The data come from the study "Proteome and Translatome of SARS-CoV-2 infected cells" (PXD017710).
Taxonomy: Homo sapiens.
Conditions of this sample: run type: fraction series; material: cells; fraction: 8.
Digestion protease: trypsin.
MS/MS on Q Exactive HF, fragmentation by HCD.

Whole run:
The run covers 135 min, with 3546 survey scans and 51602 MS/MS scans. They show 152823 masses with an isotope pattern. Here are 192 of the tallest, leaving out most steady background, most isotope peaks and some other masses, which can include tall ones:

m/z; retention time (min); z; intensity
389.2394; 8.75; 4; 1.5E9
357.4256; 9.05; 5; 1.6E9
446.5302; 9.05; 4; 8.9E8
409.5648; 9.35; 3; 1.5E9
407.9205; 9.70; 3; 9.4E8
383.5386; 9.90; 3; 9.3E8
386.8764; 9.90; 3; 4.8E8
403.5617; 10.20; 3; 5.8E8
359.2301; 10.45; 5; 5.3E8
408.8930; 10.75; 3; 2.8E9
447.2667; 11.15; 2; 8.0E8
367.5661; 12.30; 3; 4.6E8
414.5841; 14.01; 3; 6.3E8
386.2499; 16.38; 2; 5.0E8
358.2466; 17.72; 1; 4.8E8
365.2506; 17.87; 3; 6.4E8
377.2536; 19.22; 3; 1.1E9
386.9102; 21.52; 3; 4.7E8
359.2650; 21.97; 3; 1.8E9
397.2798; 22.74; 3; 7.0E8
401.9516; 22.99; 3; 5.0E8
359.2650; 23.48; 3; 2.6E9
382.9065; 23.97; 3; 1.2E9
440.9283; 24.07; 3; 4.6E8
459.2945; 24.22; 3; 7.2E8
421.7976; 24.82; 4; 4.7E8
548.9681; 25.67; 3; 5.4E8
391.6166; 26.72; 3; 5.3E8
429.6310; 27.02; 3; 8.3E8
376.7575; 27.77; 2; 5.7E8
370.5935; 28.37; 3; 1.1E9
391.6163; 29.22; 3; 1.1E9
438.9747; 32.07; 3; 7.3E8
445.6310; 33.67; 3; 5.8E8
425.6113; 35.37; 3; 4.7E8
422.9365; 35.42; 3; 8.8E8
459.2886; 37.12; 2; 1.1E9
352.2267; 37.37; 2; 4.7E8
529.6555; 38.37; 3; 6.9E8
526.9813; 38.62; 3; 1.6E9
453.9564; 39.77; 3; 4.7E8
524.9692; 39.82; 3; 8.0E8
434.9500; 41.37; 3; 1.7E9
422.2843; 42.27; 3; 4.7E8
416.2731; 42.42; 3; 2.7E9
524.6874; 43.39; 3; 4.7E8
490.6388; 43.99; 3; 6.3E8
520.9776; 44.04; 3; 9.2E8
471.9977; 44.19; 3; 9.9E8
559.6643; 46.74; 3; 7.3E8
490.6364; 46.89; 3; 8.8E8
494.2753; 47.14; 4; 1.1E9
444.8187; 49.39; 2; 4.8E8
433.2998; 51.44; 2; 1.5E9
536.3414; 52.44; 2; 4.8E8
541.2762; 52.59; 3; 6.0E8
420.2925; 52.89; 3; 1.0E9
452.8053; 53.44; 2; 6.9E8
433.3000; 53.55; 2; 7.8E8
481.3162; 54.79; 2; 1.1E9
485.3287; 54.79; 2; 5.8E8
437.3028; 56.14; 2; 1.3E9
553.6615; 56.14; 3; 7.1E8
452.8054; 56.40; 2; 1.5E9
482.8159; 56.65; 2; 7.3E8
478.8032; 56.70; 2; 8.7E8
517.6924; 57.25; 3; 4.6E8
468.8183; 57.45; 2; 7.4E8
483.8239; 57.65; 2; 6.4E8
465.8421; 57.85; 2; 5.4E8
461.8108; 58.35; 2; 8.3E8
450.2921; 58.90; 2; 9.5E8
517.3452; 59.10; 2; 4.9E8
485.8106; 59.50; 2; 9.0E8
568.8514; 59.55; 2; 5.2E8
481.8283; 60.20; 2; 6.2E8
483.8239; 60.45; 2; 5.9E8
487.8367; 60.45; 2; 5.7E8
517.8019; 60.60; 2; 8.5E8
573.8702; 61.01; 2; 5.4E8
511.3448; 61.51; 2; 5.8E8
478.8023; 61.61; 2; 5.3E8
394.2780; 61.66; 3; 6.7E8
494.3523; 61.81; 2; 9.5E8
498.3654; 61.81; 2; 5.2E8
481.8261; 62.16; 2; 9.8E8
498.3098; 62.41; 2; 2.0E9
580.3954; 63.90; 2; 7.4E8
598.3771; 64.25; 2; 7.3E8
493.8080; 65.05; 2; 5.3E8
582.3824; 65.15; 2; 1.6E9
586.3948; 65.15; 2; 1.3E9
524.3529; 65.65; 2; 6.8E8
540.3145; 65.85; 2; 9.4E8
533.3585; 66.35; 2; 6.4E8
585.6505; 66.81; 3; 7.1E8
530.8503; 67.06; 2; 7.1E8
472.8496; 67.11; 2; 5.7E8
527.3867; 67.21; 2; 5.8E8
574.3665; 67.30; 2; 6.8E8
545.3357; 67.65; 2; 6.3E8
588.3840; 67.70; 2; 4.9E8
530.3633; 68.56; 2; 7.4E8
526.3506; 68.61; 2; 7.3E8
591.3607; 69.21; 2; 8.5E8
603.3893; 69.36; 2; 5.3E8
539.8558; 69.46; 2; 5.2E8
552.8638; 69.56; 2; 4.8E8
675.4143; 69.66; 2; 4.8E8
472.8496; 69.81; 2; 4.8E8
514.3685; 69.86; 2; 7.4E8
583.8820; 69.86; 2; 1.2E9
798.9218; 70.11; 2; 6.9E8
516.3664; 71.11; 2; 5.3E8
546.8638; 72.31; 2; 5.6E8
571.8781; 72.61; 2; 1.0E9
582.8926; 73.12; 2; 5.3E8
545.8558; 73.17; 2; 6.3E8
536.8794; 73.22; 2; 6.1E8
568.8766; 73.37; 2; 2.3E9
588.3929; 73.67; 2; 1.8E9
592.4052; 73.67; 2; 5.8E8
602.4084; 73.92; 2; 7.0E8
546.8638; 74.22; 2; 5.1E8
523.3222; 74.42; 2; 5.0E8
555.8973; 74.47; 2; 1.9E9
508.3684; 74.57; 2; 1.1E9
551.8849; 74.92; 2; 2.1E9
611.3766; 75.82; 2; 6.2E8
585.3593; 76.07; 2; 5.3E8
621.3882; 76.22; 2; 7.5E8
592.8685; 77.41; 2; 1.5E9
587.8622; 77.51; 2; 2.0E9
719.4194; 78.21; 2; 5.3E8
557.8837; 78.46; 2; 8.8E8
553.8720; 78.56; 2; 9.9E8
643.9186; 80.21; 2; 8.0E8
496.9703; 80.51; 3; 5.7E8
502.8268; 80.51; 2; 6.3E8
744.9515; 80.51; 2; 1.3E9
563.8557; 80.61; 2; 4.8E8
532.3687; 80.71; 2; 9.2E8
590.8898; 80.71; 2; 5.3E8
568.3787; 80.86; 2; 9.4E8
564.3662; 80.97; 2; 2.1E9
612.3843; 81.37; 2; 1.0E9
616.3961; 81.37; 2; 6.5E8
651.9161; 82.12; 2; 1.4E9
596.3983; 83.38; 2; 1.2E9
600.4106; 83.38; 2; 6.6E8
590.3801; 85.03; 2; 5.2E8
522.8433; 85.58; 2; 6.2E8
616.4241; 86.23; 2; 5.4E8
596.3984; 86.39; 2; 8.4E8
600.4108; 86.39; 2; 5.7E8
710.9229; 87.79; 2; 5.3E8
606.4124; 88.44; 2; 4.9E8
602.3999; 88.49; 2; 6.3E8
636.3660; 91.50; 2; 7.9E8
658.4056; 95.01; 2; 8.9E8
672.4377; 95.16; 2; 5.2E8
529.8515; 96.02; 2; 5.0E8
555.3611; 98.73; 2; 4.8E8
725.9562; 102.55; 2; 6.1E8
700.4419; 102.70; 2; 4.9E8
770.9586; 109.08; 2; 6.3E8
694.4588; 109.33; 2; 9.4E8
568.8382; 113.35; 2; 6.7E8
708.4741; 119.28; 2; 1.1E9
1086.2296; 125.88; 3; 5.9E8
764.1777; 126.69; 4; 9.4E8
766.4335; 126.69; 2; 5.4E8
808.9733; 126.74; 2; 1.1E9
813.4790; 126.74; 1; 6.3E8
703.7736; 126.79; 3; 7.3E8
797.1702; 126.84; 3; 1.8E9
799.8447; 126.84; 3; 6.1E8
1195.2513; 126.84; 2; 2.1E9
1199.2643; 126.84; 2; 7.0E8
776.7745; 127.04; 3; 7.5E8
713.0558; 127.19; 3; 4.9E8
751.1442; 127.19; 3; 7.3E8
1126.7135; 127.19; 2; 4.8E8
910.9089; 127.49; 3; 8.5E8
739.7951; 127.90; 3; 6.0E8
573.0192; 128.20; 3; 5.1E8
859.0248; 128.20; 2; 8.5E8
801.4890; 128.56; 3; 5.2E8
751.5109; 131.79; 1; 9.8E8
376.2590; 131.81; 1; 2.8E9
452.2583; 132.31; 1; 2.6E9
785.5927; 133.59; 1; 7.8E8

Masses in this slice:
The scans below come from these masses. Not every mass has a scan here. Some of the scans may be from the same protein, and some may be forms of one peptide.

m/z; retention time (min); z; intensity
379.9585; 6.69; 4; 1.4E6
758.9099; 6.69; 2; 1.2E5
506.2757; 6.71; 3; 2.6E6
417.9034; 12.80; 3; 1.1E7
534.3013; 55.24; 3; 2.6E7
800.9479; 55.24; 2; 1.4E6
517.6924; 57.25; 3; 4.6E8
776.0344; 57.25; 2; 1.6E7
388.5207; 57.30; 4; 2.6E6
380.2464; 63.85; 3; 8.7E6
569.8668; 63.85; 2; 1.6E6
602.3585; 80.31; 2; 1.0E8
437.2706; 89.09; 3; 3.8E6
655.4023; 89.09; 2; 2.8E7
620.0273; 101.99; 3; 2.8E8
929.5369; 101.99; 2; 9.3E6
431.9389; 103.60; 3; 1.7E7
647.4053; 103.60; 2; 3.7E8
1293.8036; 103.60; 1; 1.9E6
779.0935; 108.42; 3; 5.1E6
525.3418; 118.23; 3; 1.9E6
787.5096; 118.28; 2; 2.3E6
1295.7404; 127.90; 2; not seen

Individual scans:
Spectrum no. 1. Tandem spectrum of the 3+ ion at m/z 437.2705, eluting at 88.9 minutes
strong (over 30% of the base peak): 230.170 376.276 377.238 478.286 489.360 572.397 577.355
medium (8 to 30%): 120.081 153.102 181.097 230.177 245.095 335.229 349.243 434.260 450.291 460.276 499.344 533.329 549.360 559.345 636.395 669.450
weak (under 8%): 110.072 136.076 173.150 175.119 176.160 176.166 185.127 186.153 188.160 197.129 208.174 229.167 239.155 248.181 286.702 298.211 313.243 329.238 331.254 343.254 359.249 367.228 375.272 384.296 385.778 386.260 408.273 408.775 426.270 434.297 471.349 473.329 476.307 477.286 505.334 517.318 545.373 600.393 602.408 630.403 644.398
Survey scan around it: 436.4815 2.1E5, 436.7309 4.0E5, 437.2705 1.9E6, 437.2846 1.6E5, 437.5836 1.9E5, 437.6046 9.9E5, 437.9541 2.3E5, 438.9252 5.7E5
Proposed peptide: [+229.1629]-FTVPM[+15.9949]LK[+229.1629]
Confidence in the match: 99%
Labelled peaks:
376.276 y1
489.360 y2
636.395 y3
367.228 y4^2
377.238 b1
478.286 b2
577.355 b3
359.249 y1-NH3
471.349 y2-H2O
572.397 y3-CH4SO
669.450 y4-CH4SO
335.229 y4-CH4SO^2
460.276 b2-H2O
559.345 b3-H2O
349.243 a1
450.291 a2
549.360 a3
197.129 VP internal
245.095 PM[+15.9949] internal
120.081 F immonium
230.170 intact tag

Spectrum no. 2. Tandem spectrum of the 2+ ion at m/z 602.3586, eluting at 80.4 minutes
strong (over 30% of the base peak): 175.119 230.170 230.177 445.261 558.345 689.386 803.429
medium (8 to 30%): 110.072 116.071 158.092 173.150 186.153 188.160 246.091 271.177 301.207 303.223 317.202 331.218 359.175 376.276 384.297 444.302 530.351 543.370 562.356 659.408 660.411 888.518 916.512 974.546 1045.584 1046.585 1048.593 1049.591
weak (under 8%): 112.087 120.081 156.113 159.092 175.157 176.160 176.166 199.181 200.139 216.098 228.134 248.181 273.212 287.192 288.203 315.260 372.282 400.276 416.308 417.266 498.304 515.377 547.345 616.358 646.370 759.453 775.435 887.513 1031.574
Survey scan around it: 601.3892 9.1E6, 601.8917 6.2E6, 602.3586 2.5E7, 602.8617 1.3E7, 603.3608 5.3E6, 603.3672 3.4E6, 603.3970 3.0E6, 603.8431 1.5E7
Proposed peptide: [+229.1629]-SQLMNLIR
Confidence in the match: 99%
Labelled peaks:
175.119 y1
288.203 y2
646.370 y5
759.453 y6
887.513 y7
317.202 b1
445.261 b2
558.345 b3
689.386 b4
803.429 b5
916.512 b6
158.092 y1-NH3
271.177 y2-NH3
498.304 y4-NH3
417.266 a2
530.351 a3
775.435 a5
888.518 a6
359.175 LMN internal
112.087 R-NH3 immonium
230.170 intact tag

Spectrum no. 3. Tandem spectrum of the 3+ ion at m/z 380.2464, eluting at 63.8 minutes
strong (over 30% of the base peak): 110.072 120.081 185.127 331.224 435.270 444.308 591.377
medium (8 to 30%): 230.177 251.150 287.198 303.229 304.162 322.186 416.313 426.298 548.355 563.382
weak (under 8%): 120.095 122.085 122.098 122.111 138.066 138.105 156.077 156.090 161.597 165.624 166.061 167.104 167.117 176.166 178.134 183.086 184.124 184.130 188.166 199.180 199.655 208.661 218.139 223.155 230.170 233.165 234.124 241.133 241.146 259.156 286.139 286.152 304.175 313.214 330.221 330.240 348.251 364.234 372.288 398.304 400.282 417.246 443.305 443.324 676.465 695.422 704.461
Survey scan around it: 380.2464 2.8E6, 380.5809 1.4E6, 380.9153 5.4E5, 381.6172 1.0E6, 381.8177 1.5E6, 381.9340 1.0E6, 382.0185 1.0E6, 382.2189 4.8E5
Proposed peptide: [+229.1629]-TLFILFR
Confidence in the match: 90%
Labelled peaks:
322.186 y2
161.597 y2^2
435.270 y3
218.139 y3^2
548.355 y4
695.422 y5
591.377 b3
704.461 b4
304.175 y2-H2O
563.382 a3
120.081 F immonium
230.170 intact tag

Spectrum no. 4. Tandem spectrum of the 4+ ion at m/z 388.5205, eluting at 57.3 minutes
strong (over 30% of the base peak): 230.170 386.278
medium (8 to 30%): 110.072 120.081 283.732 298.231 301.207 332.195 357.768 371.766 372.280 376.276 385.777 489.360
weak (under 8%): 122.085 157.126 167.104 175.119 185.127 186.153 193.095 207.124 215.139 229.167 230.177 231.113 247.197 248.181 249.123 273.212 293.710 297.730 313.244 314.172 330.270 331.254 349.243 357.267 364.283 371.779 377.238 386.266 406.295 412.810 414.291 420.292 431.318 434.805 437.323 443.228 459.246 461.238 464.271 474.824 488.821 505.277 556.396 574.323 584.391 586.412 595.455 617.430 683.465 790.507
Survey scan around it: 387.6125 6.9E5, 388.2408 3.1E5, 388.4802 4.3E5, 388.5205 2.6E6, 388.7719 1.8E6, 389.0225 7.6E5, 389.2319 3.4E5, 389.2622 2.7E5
Proposed peptide: [+229.1629]-ALK[+229.1629]PPPIK[+229.1629]
Confidence in the match: 99%
Labelled peaks:
376.276 y1
489.360 y2
586.412 y3
293.710 y3^2
683.465 y4
301.207 b1
414.291 b2
386.278 b3^2
434.805 b4^2
273.212 a1
230.170 intact tag

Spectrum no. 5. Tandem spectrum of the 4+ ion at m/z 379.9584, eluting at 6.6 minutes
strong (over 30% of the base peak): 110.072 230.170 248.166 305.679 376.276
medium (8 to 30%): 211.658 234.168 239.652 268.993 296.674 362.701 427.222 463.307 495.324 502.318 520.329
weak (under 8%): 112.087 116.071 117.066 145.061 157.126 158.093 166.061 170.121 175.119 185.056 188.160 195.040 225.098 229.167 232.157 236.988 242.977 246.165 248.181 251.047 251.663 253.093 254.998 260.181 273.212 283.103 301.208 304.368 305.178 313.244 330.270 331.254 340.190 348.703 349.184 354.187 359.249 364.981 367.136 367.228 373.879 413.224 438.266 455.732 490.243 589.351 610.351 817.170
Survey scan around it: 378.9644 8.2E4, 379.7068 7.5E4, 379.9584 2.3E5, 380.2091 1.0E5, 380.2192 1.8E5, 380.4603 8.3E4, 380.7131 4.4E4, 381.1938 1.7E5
Proposed peptide: K[+229.1629]HDNEGSGSK[+229.1629]
Confidence in the match: 50%
Lower-ranked matches: [+229.1629]-KHDNEGSGSK[+229.1629] 45%
Labelled peaks, taking the likeliest candidate:
376.276 y1
463.307 y2
232.157 y2^2
520.329 y3
495.324 b2
248.166 b2^2
610.351 b3
305.679 b3^2
362.701 b4^2
427.222 b5^2
455.732 b6^2
359.249 y1-NH3
502.318 y3-H2O
251.663 y3-H2O^2
589.351 y4-H2O
239.652 b2-NH3^2
296.674 b3-H2O^2
354.187 b4-NH3^2
490.243 b7-H2O^2
330.270 a1
117.066 GS-CO internal
145.061 GS internal
225.098 HD-CO internal
253.093 HD internal
367.136 HDN internal
110.072 H immonium
230.170 intact tag

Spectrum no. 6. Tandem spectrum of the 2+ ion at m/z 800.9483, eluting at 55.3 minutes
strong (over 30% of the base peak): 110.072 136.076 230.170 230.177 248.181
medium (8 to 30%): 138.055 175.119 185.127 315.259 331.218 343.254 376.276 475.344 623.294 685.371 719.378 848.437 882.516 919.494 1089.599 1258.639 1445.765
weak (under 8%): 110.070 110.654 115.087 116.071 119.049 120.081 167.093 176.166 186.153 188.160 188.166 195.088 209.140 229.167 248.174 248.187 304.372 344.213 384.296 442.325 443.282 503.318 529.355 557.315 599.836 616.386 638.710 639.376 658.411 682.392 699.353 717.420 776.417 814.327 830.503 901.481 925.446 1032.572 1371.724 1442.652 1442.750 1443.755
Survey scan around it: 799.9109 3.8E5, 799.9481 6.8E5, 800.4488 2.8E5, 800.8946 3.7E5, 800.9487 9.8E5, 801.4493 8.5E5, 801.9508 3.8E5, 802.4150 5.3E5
Proposed peptide: [+229.1629]-ISSSDLSLGHVTR
Confidence in the match: 99%
Labelled peaks:
175.119 y1
882.516 y8
1258.639 y12
343.254 b1
719.378 b5
919.494 b7
1032.572 b8
1089.599 b9
901.481 b7-H2O
315.259 a1
110.072 H immonium
230.170 intact tag

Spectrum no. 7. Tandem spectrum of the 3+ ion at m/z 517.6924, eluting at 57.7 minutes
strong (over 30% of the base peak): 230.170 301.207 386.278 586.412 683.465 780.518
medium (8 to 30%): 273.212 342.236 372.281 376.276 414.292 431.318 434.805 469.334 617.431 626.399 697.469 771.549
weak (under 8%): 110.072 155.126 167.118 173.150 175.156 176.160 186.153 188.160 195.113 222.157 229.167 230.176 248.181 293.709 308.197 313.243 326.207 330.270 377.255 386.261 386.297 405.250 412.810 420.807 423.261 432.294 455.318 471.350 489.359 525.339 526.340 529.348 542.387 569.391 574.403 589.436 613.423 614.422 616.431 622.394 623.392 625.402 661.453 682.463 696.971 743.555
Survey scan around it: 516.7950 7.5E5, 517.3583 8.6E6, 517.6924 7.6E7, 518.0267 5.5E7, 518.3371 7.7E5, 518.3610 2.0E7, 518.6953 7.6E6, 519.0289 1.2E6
Same neutral mass as scan 4, at another charge and at about the same time. Recurring here: scan 4's b2, b3^2, b4^2, y1, y2, y3, y3^2 and y4.
Proposed peptide: [+229.1629]-ALK[+229.1629]PPPIK[+229.1629]
Confidence in the match: 99%
Labelled peaks:
376.276 y1
489.359 y2
586.412 y3
293.709 y3^2
683.465 y4
342.236 y4^2
780.518 y5
569.391 y6^2
301.207 b1
414.292 b2
771.549 b3
386.278 b3^2
434.805 b4^2
471.350 y2-H2O
273.212 a1
386.297 a2
743.555 a3
167.118 PP-CO internal
195.113 PP internal
308.197 PPI internal
405.250 PPPI internal
455.318 K[+229.1629]P internal
230.170 intact tag

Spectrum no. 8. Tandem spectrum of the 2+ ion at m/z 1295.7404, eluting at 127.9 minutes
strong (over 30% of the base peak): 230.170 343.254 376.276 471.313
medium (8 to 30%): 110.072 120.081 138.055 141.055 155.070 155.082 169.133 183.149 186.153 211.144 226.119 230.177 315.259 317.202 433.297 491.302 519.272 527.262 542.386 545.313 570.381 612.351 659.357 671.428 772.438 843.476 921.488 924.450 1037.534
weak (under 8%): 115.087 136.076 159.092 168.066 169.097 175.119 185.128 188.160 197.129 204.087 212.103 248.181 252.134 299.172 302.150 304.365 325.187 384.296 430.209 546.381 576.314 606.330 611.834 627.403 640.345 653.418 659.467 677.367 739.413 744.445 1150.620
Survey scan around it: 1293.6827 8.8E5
Proposed peptide: [+229.1629]-IQVTPPGFQLVFLPFADDK[+229.1629]
Confidence in the match: 99%
Labelled peaks:
376.276 y1
491.302 y2
606.330 y3
677.367 y4
921.488 y6
343.254 b1
471.313 b2
570.381 b3
671.428 b4
659.357 y4-H2O
653.418 b4-H2O
315.259 a1
542.386 a3
252.134 PPG internal
302.150 PGF internal
430.209 PGFQ internal
527.262 PPGFQ internal
640.345 PPGFQL internal
120.081 F immonium
230.170 intact tag

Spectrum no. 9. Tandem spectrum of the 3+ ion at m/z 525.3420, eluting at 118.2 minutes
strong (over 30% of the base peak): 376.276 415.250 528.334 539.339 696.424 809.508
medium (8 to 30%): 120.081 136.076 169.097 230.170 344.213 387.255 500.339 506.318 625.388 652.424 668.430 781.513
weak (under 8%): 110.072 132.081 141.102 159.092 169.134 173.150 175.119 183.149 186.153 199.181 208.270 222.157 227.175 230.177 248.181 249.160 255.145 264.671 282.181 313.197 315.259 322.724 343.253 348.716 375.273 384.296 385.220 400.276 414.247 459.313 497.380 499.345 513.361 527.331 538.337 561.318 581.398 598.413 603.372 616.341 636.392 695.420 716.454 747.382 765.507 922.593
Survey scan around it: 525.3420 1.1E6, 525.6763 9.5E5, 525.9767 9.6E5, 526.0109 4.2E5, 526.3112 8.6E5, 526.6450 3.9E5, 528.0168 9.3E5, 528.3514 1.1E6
Proposed peptide: [+229.1629]-NALPALLIYK[+229.1629]
Confidence in the match: 99%
Labelled peaks:
376.276 y1
539.339 y2
652.424 y3
765.507 y4
344.213 b1
415.250 b2
528.334 b3
625.388 b4
696.424 b5
809.508 b6
922.593 b7
387.255 a2
500.339 a3
668.430 a5
781.513 a6
141.102 PA-CO internal
169.097 PA internal
199.181 LL-CO internal
227.175 LL internal
282.181 ALP internal
136.076 Y immonium
230.170 intact tag
Another precursor seems to contribute: [+229.1629]-LYPILMSSGLPR (3+, m/z 525.98): y1 175.119, b2 506.318, b3 603.372, y6 616.341, b4 716.454, y7 747.382

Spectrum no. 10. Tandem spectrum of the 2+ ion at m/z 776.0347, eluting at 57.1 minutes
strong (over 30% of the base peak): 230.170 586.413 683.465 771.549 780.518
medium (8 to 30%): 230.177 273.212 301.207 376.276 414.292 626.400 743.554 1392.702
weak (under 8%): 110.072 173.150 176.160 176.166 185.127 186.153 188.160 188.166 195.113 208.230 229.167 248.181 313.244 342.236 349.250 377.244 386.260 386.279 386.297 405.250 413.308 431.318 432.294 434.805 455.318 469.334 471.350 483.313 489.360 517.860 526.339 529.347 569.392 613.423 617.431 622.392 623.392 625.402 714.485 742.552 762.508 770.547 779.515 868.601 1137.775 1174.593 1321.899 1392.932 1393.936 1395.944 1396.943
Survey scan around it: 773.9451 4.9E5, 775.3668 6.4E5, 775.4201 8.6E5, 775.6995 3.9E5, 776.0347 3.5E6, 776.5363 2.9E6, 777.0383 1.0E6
Same neutral mass as scan 7, at another charge. Recurring here: that scan's b4^2, y1, y2, y3, y4, y4^2, y5 and y6^2.
Proposed peptide: [+229.1629]-ALK[+229.1629]PPPIK[+229.1629]
Confidence in the match: 99%
Labelled peaks:
376.276 y1
489.360 y2
586.413 y3
683.465 y4
342.236 y4^2
780.518 y5
1137.775 y6
569.392 y6^2
301.207 b1
414.292 b2
771.549 b3
868.601 b4
434.805 b4^2
471.350 y2-H2O
273.212 a1
386.297 a2
743.554 a3
195.113 PP internal
405.250 PPPI internal
455.318 K[+229.1629]P internal
230.170 intact tag

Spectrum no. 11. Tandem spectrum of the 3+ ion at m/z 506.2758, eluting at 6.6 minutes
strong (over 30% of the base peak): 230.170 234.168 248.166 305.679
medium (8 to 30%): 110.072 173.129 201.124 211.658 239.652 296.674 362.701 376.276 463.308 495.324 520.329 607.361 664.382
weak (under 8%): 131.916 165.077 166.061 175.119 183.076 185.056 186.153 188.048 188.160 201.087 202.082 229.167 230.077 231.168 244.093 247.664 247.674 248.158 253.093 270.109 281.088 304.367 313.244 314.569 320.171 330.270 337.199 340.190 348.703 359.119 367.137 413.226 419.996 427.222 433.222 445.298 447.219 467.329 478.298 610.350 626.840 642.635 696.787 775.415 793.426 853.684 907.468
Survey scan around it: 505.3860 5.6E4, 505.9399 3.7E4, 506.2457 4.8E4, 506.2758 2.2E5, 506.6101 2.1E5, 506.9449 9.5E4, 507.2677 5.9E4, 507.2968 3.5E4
Proposed peptide: [+229.1629]-KHDNEGSGSK[+229.1629]
Confidence in the match: 85%
Lower-ranked matches: K[+229.1629]HDNEGSGSK[+229.1629] 10%
Labelled peaks, taking the likeliest candidate:
376.276 y1
463.308 y2
520.329 y3
607.361 y4
664.382 y5
793.426 y6
907.468 y7
495.324 b2
248.166 b2^2
610.350 b3
305.679 b3^2
362.701 b4^2
427.222 b5^2
445.298 y2-H2O
775.415 y6-H2O
478.298 b2-NH3
239.652 b2-NH3^2
296.674 b3-H2O^2
447.219 b6-NH3^2
330.270 a1
467.329 a2
202.082 GSG internal
230.077 DN internal
244.093 NE internal
253.093 HD internal
359.119 DNE internal
367.137 HDN internal
110.072 H immonium
230.170 intact tag

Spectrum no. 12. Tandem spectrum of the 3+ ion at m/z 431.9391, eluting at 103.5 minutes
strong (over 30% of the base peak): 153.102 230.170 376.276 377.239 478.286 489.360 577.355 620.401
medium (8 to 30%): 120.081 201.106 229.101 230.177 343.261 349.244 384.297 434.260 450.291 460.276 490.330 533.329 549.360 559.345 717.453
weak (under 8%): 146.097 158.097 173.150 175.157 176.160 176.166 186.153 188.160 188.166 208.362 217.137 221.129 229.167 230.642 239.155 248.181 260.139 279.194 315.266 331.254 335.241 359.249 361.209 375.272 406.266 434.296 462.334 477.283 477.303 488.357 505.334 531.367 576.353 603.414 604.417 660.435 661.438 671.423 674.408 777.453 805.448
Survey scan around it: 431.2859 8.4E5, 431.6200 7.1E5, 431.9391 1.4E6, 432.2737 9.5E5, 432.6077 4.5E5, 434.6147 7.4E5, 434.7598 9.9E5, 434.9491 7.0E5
Against scan 1, this peptide measures about 15.99 Da lighter. Recurring here: that scan's b1, b2, b3, y1 and y2. Moved by the same mass: that scan's y3 to 620.401.
Proposed peptide: [+229.1629]-FTVPMLK[+229.1629]
Confidence in the match: 99%
Labelled peaks:
376.276 y1
489.360 y2
620.401 y3
717.453 y4
377.239 b1
478.286 b2
577.355 b3
674.408 b4
805.448 b5
359.249 y1-NH3
460.276 b2-H2O
559.345 b3-H2O
349.244 a1
450.291 a2
549.360 a3
777.453 a5
201.106 PM-CO internal
229.101 PM internal
120.081 F immonium
230.170 intact tag

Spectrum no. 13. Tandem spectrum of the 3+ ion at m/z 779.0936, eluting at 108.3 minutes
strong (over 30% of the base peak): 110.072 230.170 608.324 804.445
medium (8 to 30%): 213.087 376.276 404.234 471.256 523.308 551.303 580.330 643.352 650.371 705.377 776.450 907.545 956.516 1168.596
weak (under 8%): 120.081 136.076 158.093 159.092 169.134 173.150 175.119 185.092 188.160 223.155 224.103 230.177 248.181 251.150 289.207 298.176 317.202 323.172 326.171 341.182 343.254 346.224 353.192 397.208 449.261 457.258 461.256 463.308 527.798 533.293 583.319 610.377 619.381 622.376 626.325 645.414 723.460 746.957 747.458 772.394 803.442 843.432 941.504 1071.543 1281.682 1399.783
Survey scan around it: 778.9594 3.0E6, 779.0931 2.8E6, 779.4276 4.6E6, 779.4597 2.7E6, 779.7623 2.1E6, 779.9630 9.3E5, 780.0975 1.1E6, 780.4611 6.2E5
Proposed peptide: [+229.1629]-SSGFPVHLLPDIAEPGSVAGR
Confidence in the match: 99%
Labelled peaks:
175.119 y1
643.352 y7
772.394 y8
843.432 y9
956.516 y10
1071.543 y11
1168.596 y12
1281.682 y13
317.202 b1
404.234 b2
461.256 b3
608.324 b4
705.377 b5
804.445 b6
941.504 b7
471.256 b7^2
527.798 b8^2
158.093 y1-NH3
626.325 y7-NH3
289.207 a1
580.330 a4
776.450 a6
185.092 PD-CO internal
213.087 PD internal
223.155 HL-CO internal
251.150 HL internal
326.171 LPD internal
341.182 PGSV internal
397.208 PDIA internal
110.072 H immonium
120.081 F immonium
230.170 intact tag
Another precursor seems to contribute: [+229.1629]-SSFVPSLFSK[+229.1629] (2+, m/z 778.96): y1 376.276, y2 463.308, b3 551.303, y3 610.377, b4 650.371, y4 723.460, y6 907.545

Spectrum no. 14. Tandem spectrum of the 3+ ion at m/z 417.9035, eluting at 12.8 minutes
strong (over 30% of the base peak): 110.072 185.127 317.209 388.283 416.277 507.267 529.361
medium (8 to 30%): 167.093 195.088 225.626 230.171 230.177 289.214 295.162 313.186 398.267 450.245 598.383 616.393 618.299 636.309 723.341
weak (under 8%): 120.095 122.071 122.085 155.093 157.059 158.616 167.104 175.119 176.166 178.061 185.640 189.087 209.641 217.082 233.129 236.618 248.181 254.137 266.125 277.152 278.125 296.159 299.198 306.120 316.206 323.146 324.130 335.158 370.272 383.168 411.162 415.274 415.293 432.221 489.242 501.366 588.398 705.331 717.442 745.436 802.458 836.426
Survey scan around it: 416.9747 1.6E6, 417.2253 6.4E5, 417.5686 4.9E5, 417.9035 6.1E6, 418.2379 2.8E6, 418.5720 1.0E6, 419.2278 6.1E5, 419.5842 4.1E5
Proposed peptide: [+229.1629]-VSLSEGQFR
Confidence in the match: 60%
Lower-ranked matches: [+229.1629]-VSSLEGQFR 15%
Labelled peaks, taking the likeliest candidate:
175.119 y1
450.245 y3
225.626 y3^2
507.267 y4
254.137 y4^2
636.309 y5
723.341 y6
836.426 y7
529.361 b3
616.393 b4
745.436 b5
802.458 b6
618.299 y5-H2O
705.331 y6-H2O
598.383 b4-H2O
501.366 a3
189.087 SE-CO internal
217.082 SE internal
230.171 intact tag

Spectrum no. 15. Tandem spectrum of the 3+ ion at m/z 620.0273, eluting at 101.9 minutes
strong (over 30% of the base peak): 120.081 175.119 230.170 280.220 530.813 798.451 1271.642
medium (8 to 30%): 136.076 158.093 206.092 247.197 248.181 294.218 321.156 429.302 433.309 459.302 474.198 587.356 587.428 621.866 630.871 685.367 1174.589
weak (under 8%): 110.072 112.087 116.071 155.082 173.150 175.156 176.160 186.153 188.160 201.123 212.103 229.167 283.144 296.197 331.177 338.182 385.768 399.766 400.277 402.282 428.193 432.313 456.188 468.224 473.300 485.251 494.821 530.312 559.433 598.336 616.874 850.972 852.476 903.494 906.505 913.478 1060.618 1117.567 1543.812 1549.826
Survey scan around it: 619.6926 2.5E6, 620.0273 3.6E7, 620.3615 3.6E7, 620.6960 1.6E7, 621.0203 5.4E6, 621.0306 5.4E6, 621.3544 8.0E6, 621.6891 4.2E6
Proposed peptide: [+229.1629]-K[+229.1629]PGGFDISLFYR
Confidence in the match: 99%
Labelled peaks:
175.119 y1
338.182 y2
485.251 y3
598.336 y4
685.367 y5
798.451 y6
913.478 y7
1117.567 y9
1174.589 y10
1271.642 y11
587.428 b1
294.218 b1^2
399.766 b4^2
473.300 b5^2
1060.618 b6
530.813 b6^2
587.356 b7^2
630.871 b8^2
158.093 y1-NH3
321.156 y2-NH3
468.224 y3-NH3
621.866 b8-H2O^2
559.433 a1
155.082 PG internal
201.123 IS internal
212.103 PGG internal
474.198 PGGFD internal
112.087 R-NH3 immonium
120.081 F immonium
136.076 Y immonium
230.170 intact tag

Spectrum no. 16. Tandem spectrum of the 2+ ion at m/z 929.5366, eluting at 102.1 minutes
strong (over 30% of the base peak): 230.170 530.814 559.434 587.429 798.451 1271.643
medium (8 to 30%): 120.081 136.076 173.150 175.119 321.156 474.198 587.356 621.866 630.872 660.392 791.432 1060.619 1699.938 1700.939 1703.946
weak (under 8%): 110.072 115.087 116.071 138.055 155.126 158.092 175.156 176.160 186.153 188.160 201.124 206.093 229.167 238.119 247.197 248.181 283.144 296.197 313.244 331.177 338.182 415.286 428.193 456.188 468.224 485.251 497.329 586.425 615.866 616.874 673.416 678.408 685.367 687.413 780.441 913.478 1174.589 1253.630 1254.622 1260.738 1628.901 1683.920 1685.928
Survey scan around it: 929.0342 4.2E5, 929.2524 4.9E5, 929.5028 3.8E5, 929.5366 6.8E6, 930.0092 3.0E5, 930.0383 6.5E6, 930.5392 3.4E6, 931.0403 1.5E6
Same neutral mass as scan 15, at another charge and at about the same time. The peaks in common include scan 15's y1, y2, y3, y5, y6, y7, y10 and y11.
Proposed peptide: [+229.1629]-K[+229.1629]PGGFDISLFYR
Confidence in the match: 99%
Labelled peaks:
175.119 y1
338.182 y2
485.251 y3
685.367 y5
798.451 y6
913.478 y7
1174.589 y10
1271.643 y11
587.429 b1
1060.619 b6
530.814 b6^2
587.356 b7^2
1260.738 b8
630.872 b8^2
687.413 b9^2
158.092 y1-NH3
321.156 y2-NH3
468.224 y3-NH3
780.441 y6-H2O
1253.630 y11-H2O
1254.622 y11-NH3
621.866 b8-H2O^2
678.408 b9-H2O^2
559.434 a1
201.124 IS internal
474.198 PGGFD internal
120.081 F immonium
136.076 Y immonium
230.170 intact tag

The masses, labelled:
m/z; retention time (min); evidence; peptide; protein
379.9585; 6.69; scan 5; K[+229.1629]HDNEGSGSK[+229.1629] (site uncertain); XRCC6
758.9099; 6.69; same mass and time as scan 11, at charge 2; [+229.1629]-KHDNEGSGSK[+229.1629] (site uncertain); XRCC6
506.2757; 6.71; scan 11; [+229.1629]-KHDNEGSGSK[+229.1629] (site uncertain); XRCC6
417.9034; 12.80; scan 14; [+229.1629]-VSLSEGQFR (uncertain); -
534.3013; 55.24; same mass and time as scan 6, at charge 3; [+229.1629]-ISSSDLSLGHVTR; SHPK
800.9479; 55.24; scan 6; [+229.1629]-ISSSDLSLGHVTR; SHPK
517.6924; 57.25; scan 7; [+229.1629]-ALK[+229.1629]PPPIK[+229.1629]; XRCC6
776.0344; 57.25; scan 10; [+229.1629]-ALK[+229.1629]PPPIK[+229.1629]; XRCC6
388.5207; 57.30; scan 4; [+229.1629]-ALK[+229.1629]PPPIK[+229.1629]; XRCC6
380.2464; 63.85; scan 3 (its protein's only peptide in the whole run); [+229.1629]-TLFILFR; ZCCHC3 (rests on one peptide)
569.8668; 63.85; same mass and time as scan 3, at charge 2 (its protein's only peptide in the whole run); [+229.1629]-TLFILFR; ZCCHC3 (rests on one peptide)
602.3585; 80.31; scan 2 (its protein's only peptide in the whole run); [+229.1629]-SQLMNLIR; IER3IP1 (rests on one peptide)
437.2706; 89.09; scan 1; [+229.1629]-FTVPM[+15.9949]LK[+229.1629]; XRCC6
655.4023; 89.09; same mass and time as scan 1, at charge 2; [+229.1629]-FTVPM[+15.9949]LK[+229.1629]; XRCC6
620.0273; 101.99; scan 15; [+229.1629]-K[+229.1629]PGGFDISLFYR; XRCC6
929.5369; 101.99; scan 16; [+229.1629]-K[+229.1629]PGGFDISLFYR; XRCC6
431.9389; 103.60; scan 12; [+229.1629]-FTVPMLK[+229.1629]; XRCC6
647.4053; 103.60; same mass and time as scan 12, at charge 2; [+229.1629]-FTVPMLK[+229.1629]; XRCC6
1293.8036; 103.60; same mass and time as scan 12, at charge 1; [+229.1629]-FTVPMLK[+229.1629]; XRCC6
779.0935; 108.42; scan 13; [+229.1629]-SSGFPVHLLPDIAEPGSVAGR; SHPK
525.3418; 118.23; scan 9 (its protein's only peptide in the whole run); [+229.1629]-NALPALLIYK[+229.1629]; PDCL (rests on one peptide)
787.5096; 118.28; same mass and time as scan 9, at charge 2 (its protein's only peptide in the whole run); [+229.1629]-NALPALLIYK[+229.1629]; PDCL (rests on one peptide)
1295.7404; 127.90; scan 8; [+229.1629]-IQVTPPGFQLVFLPFADDK[+229.1629]; XRCC6

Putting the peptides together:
- Scans 1, 4, 5, 7, 8, 10, 11, 12, 15 and 16: 5 peptides of X-ray repair cross-complementing protein 6 (XRCC6, P12956). These scans cover residues 207-218, 280-287, 425-443, 544-553 and 576-582 of its 609 residues.
- Scans 6 and 13: 2 peptides of Sedoheptulokinase (SHPK, Q9UHJ6). These scans cover residues 219-239 and 388-400 of its 478 residues.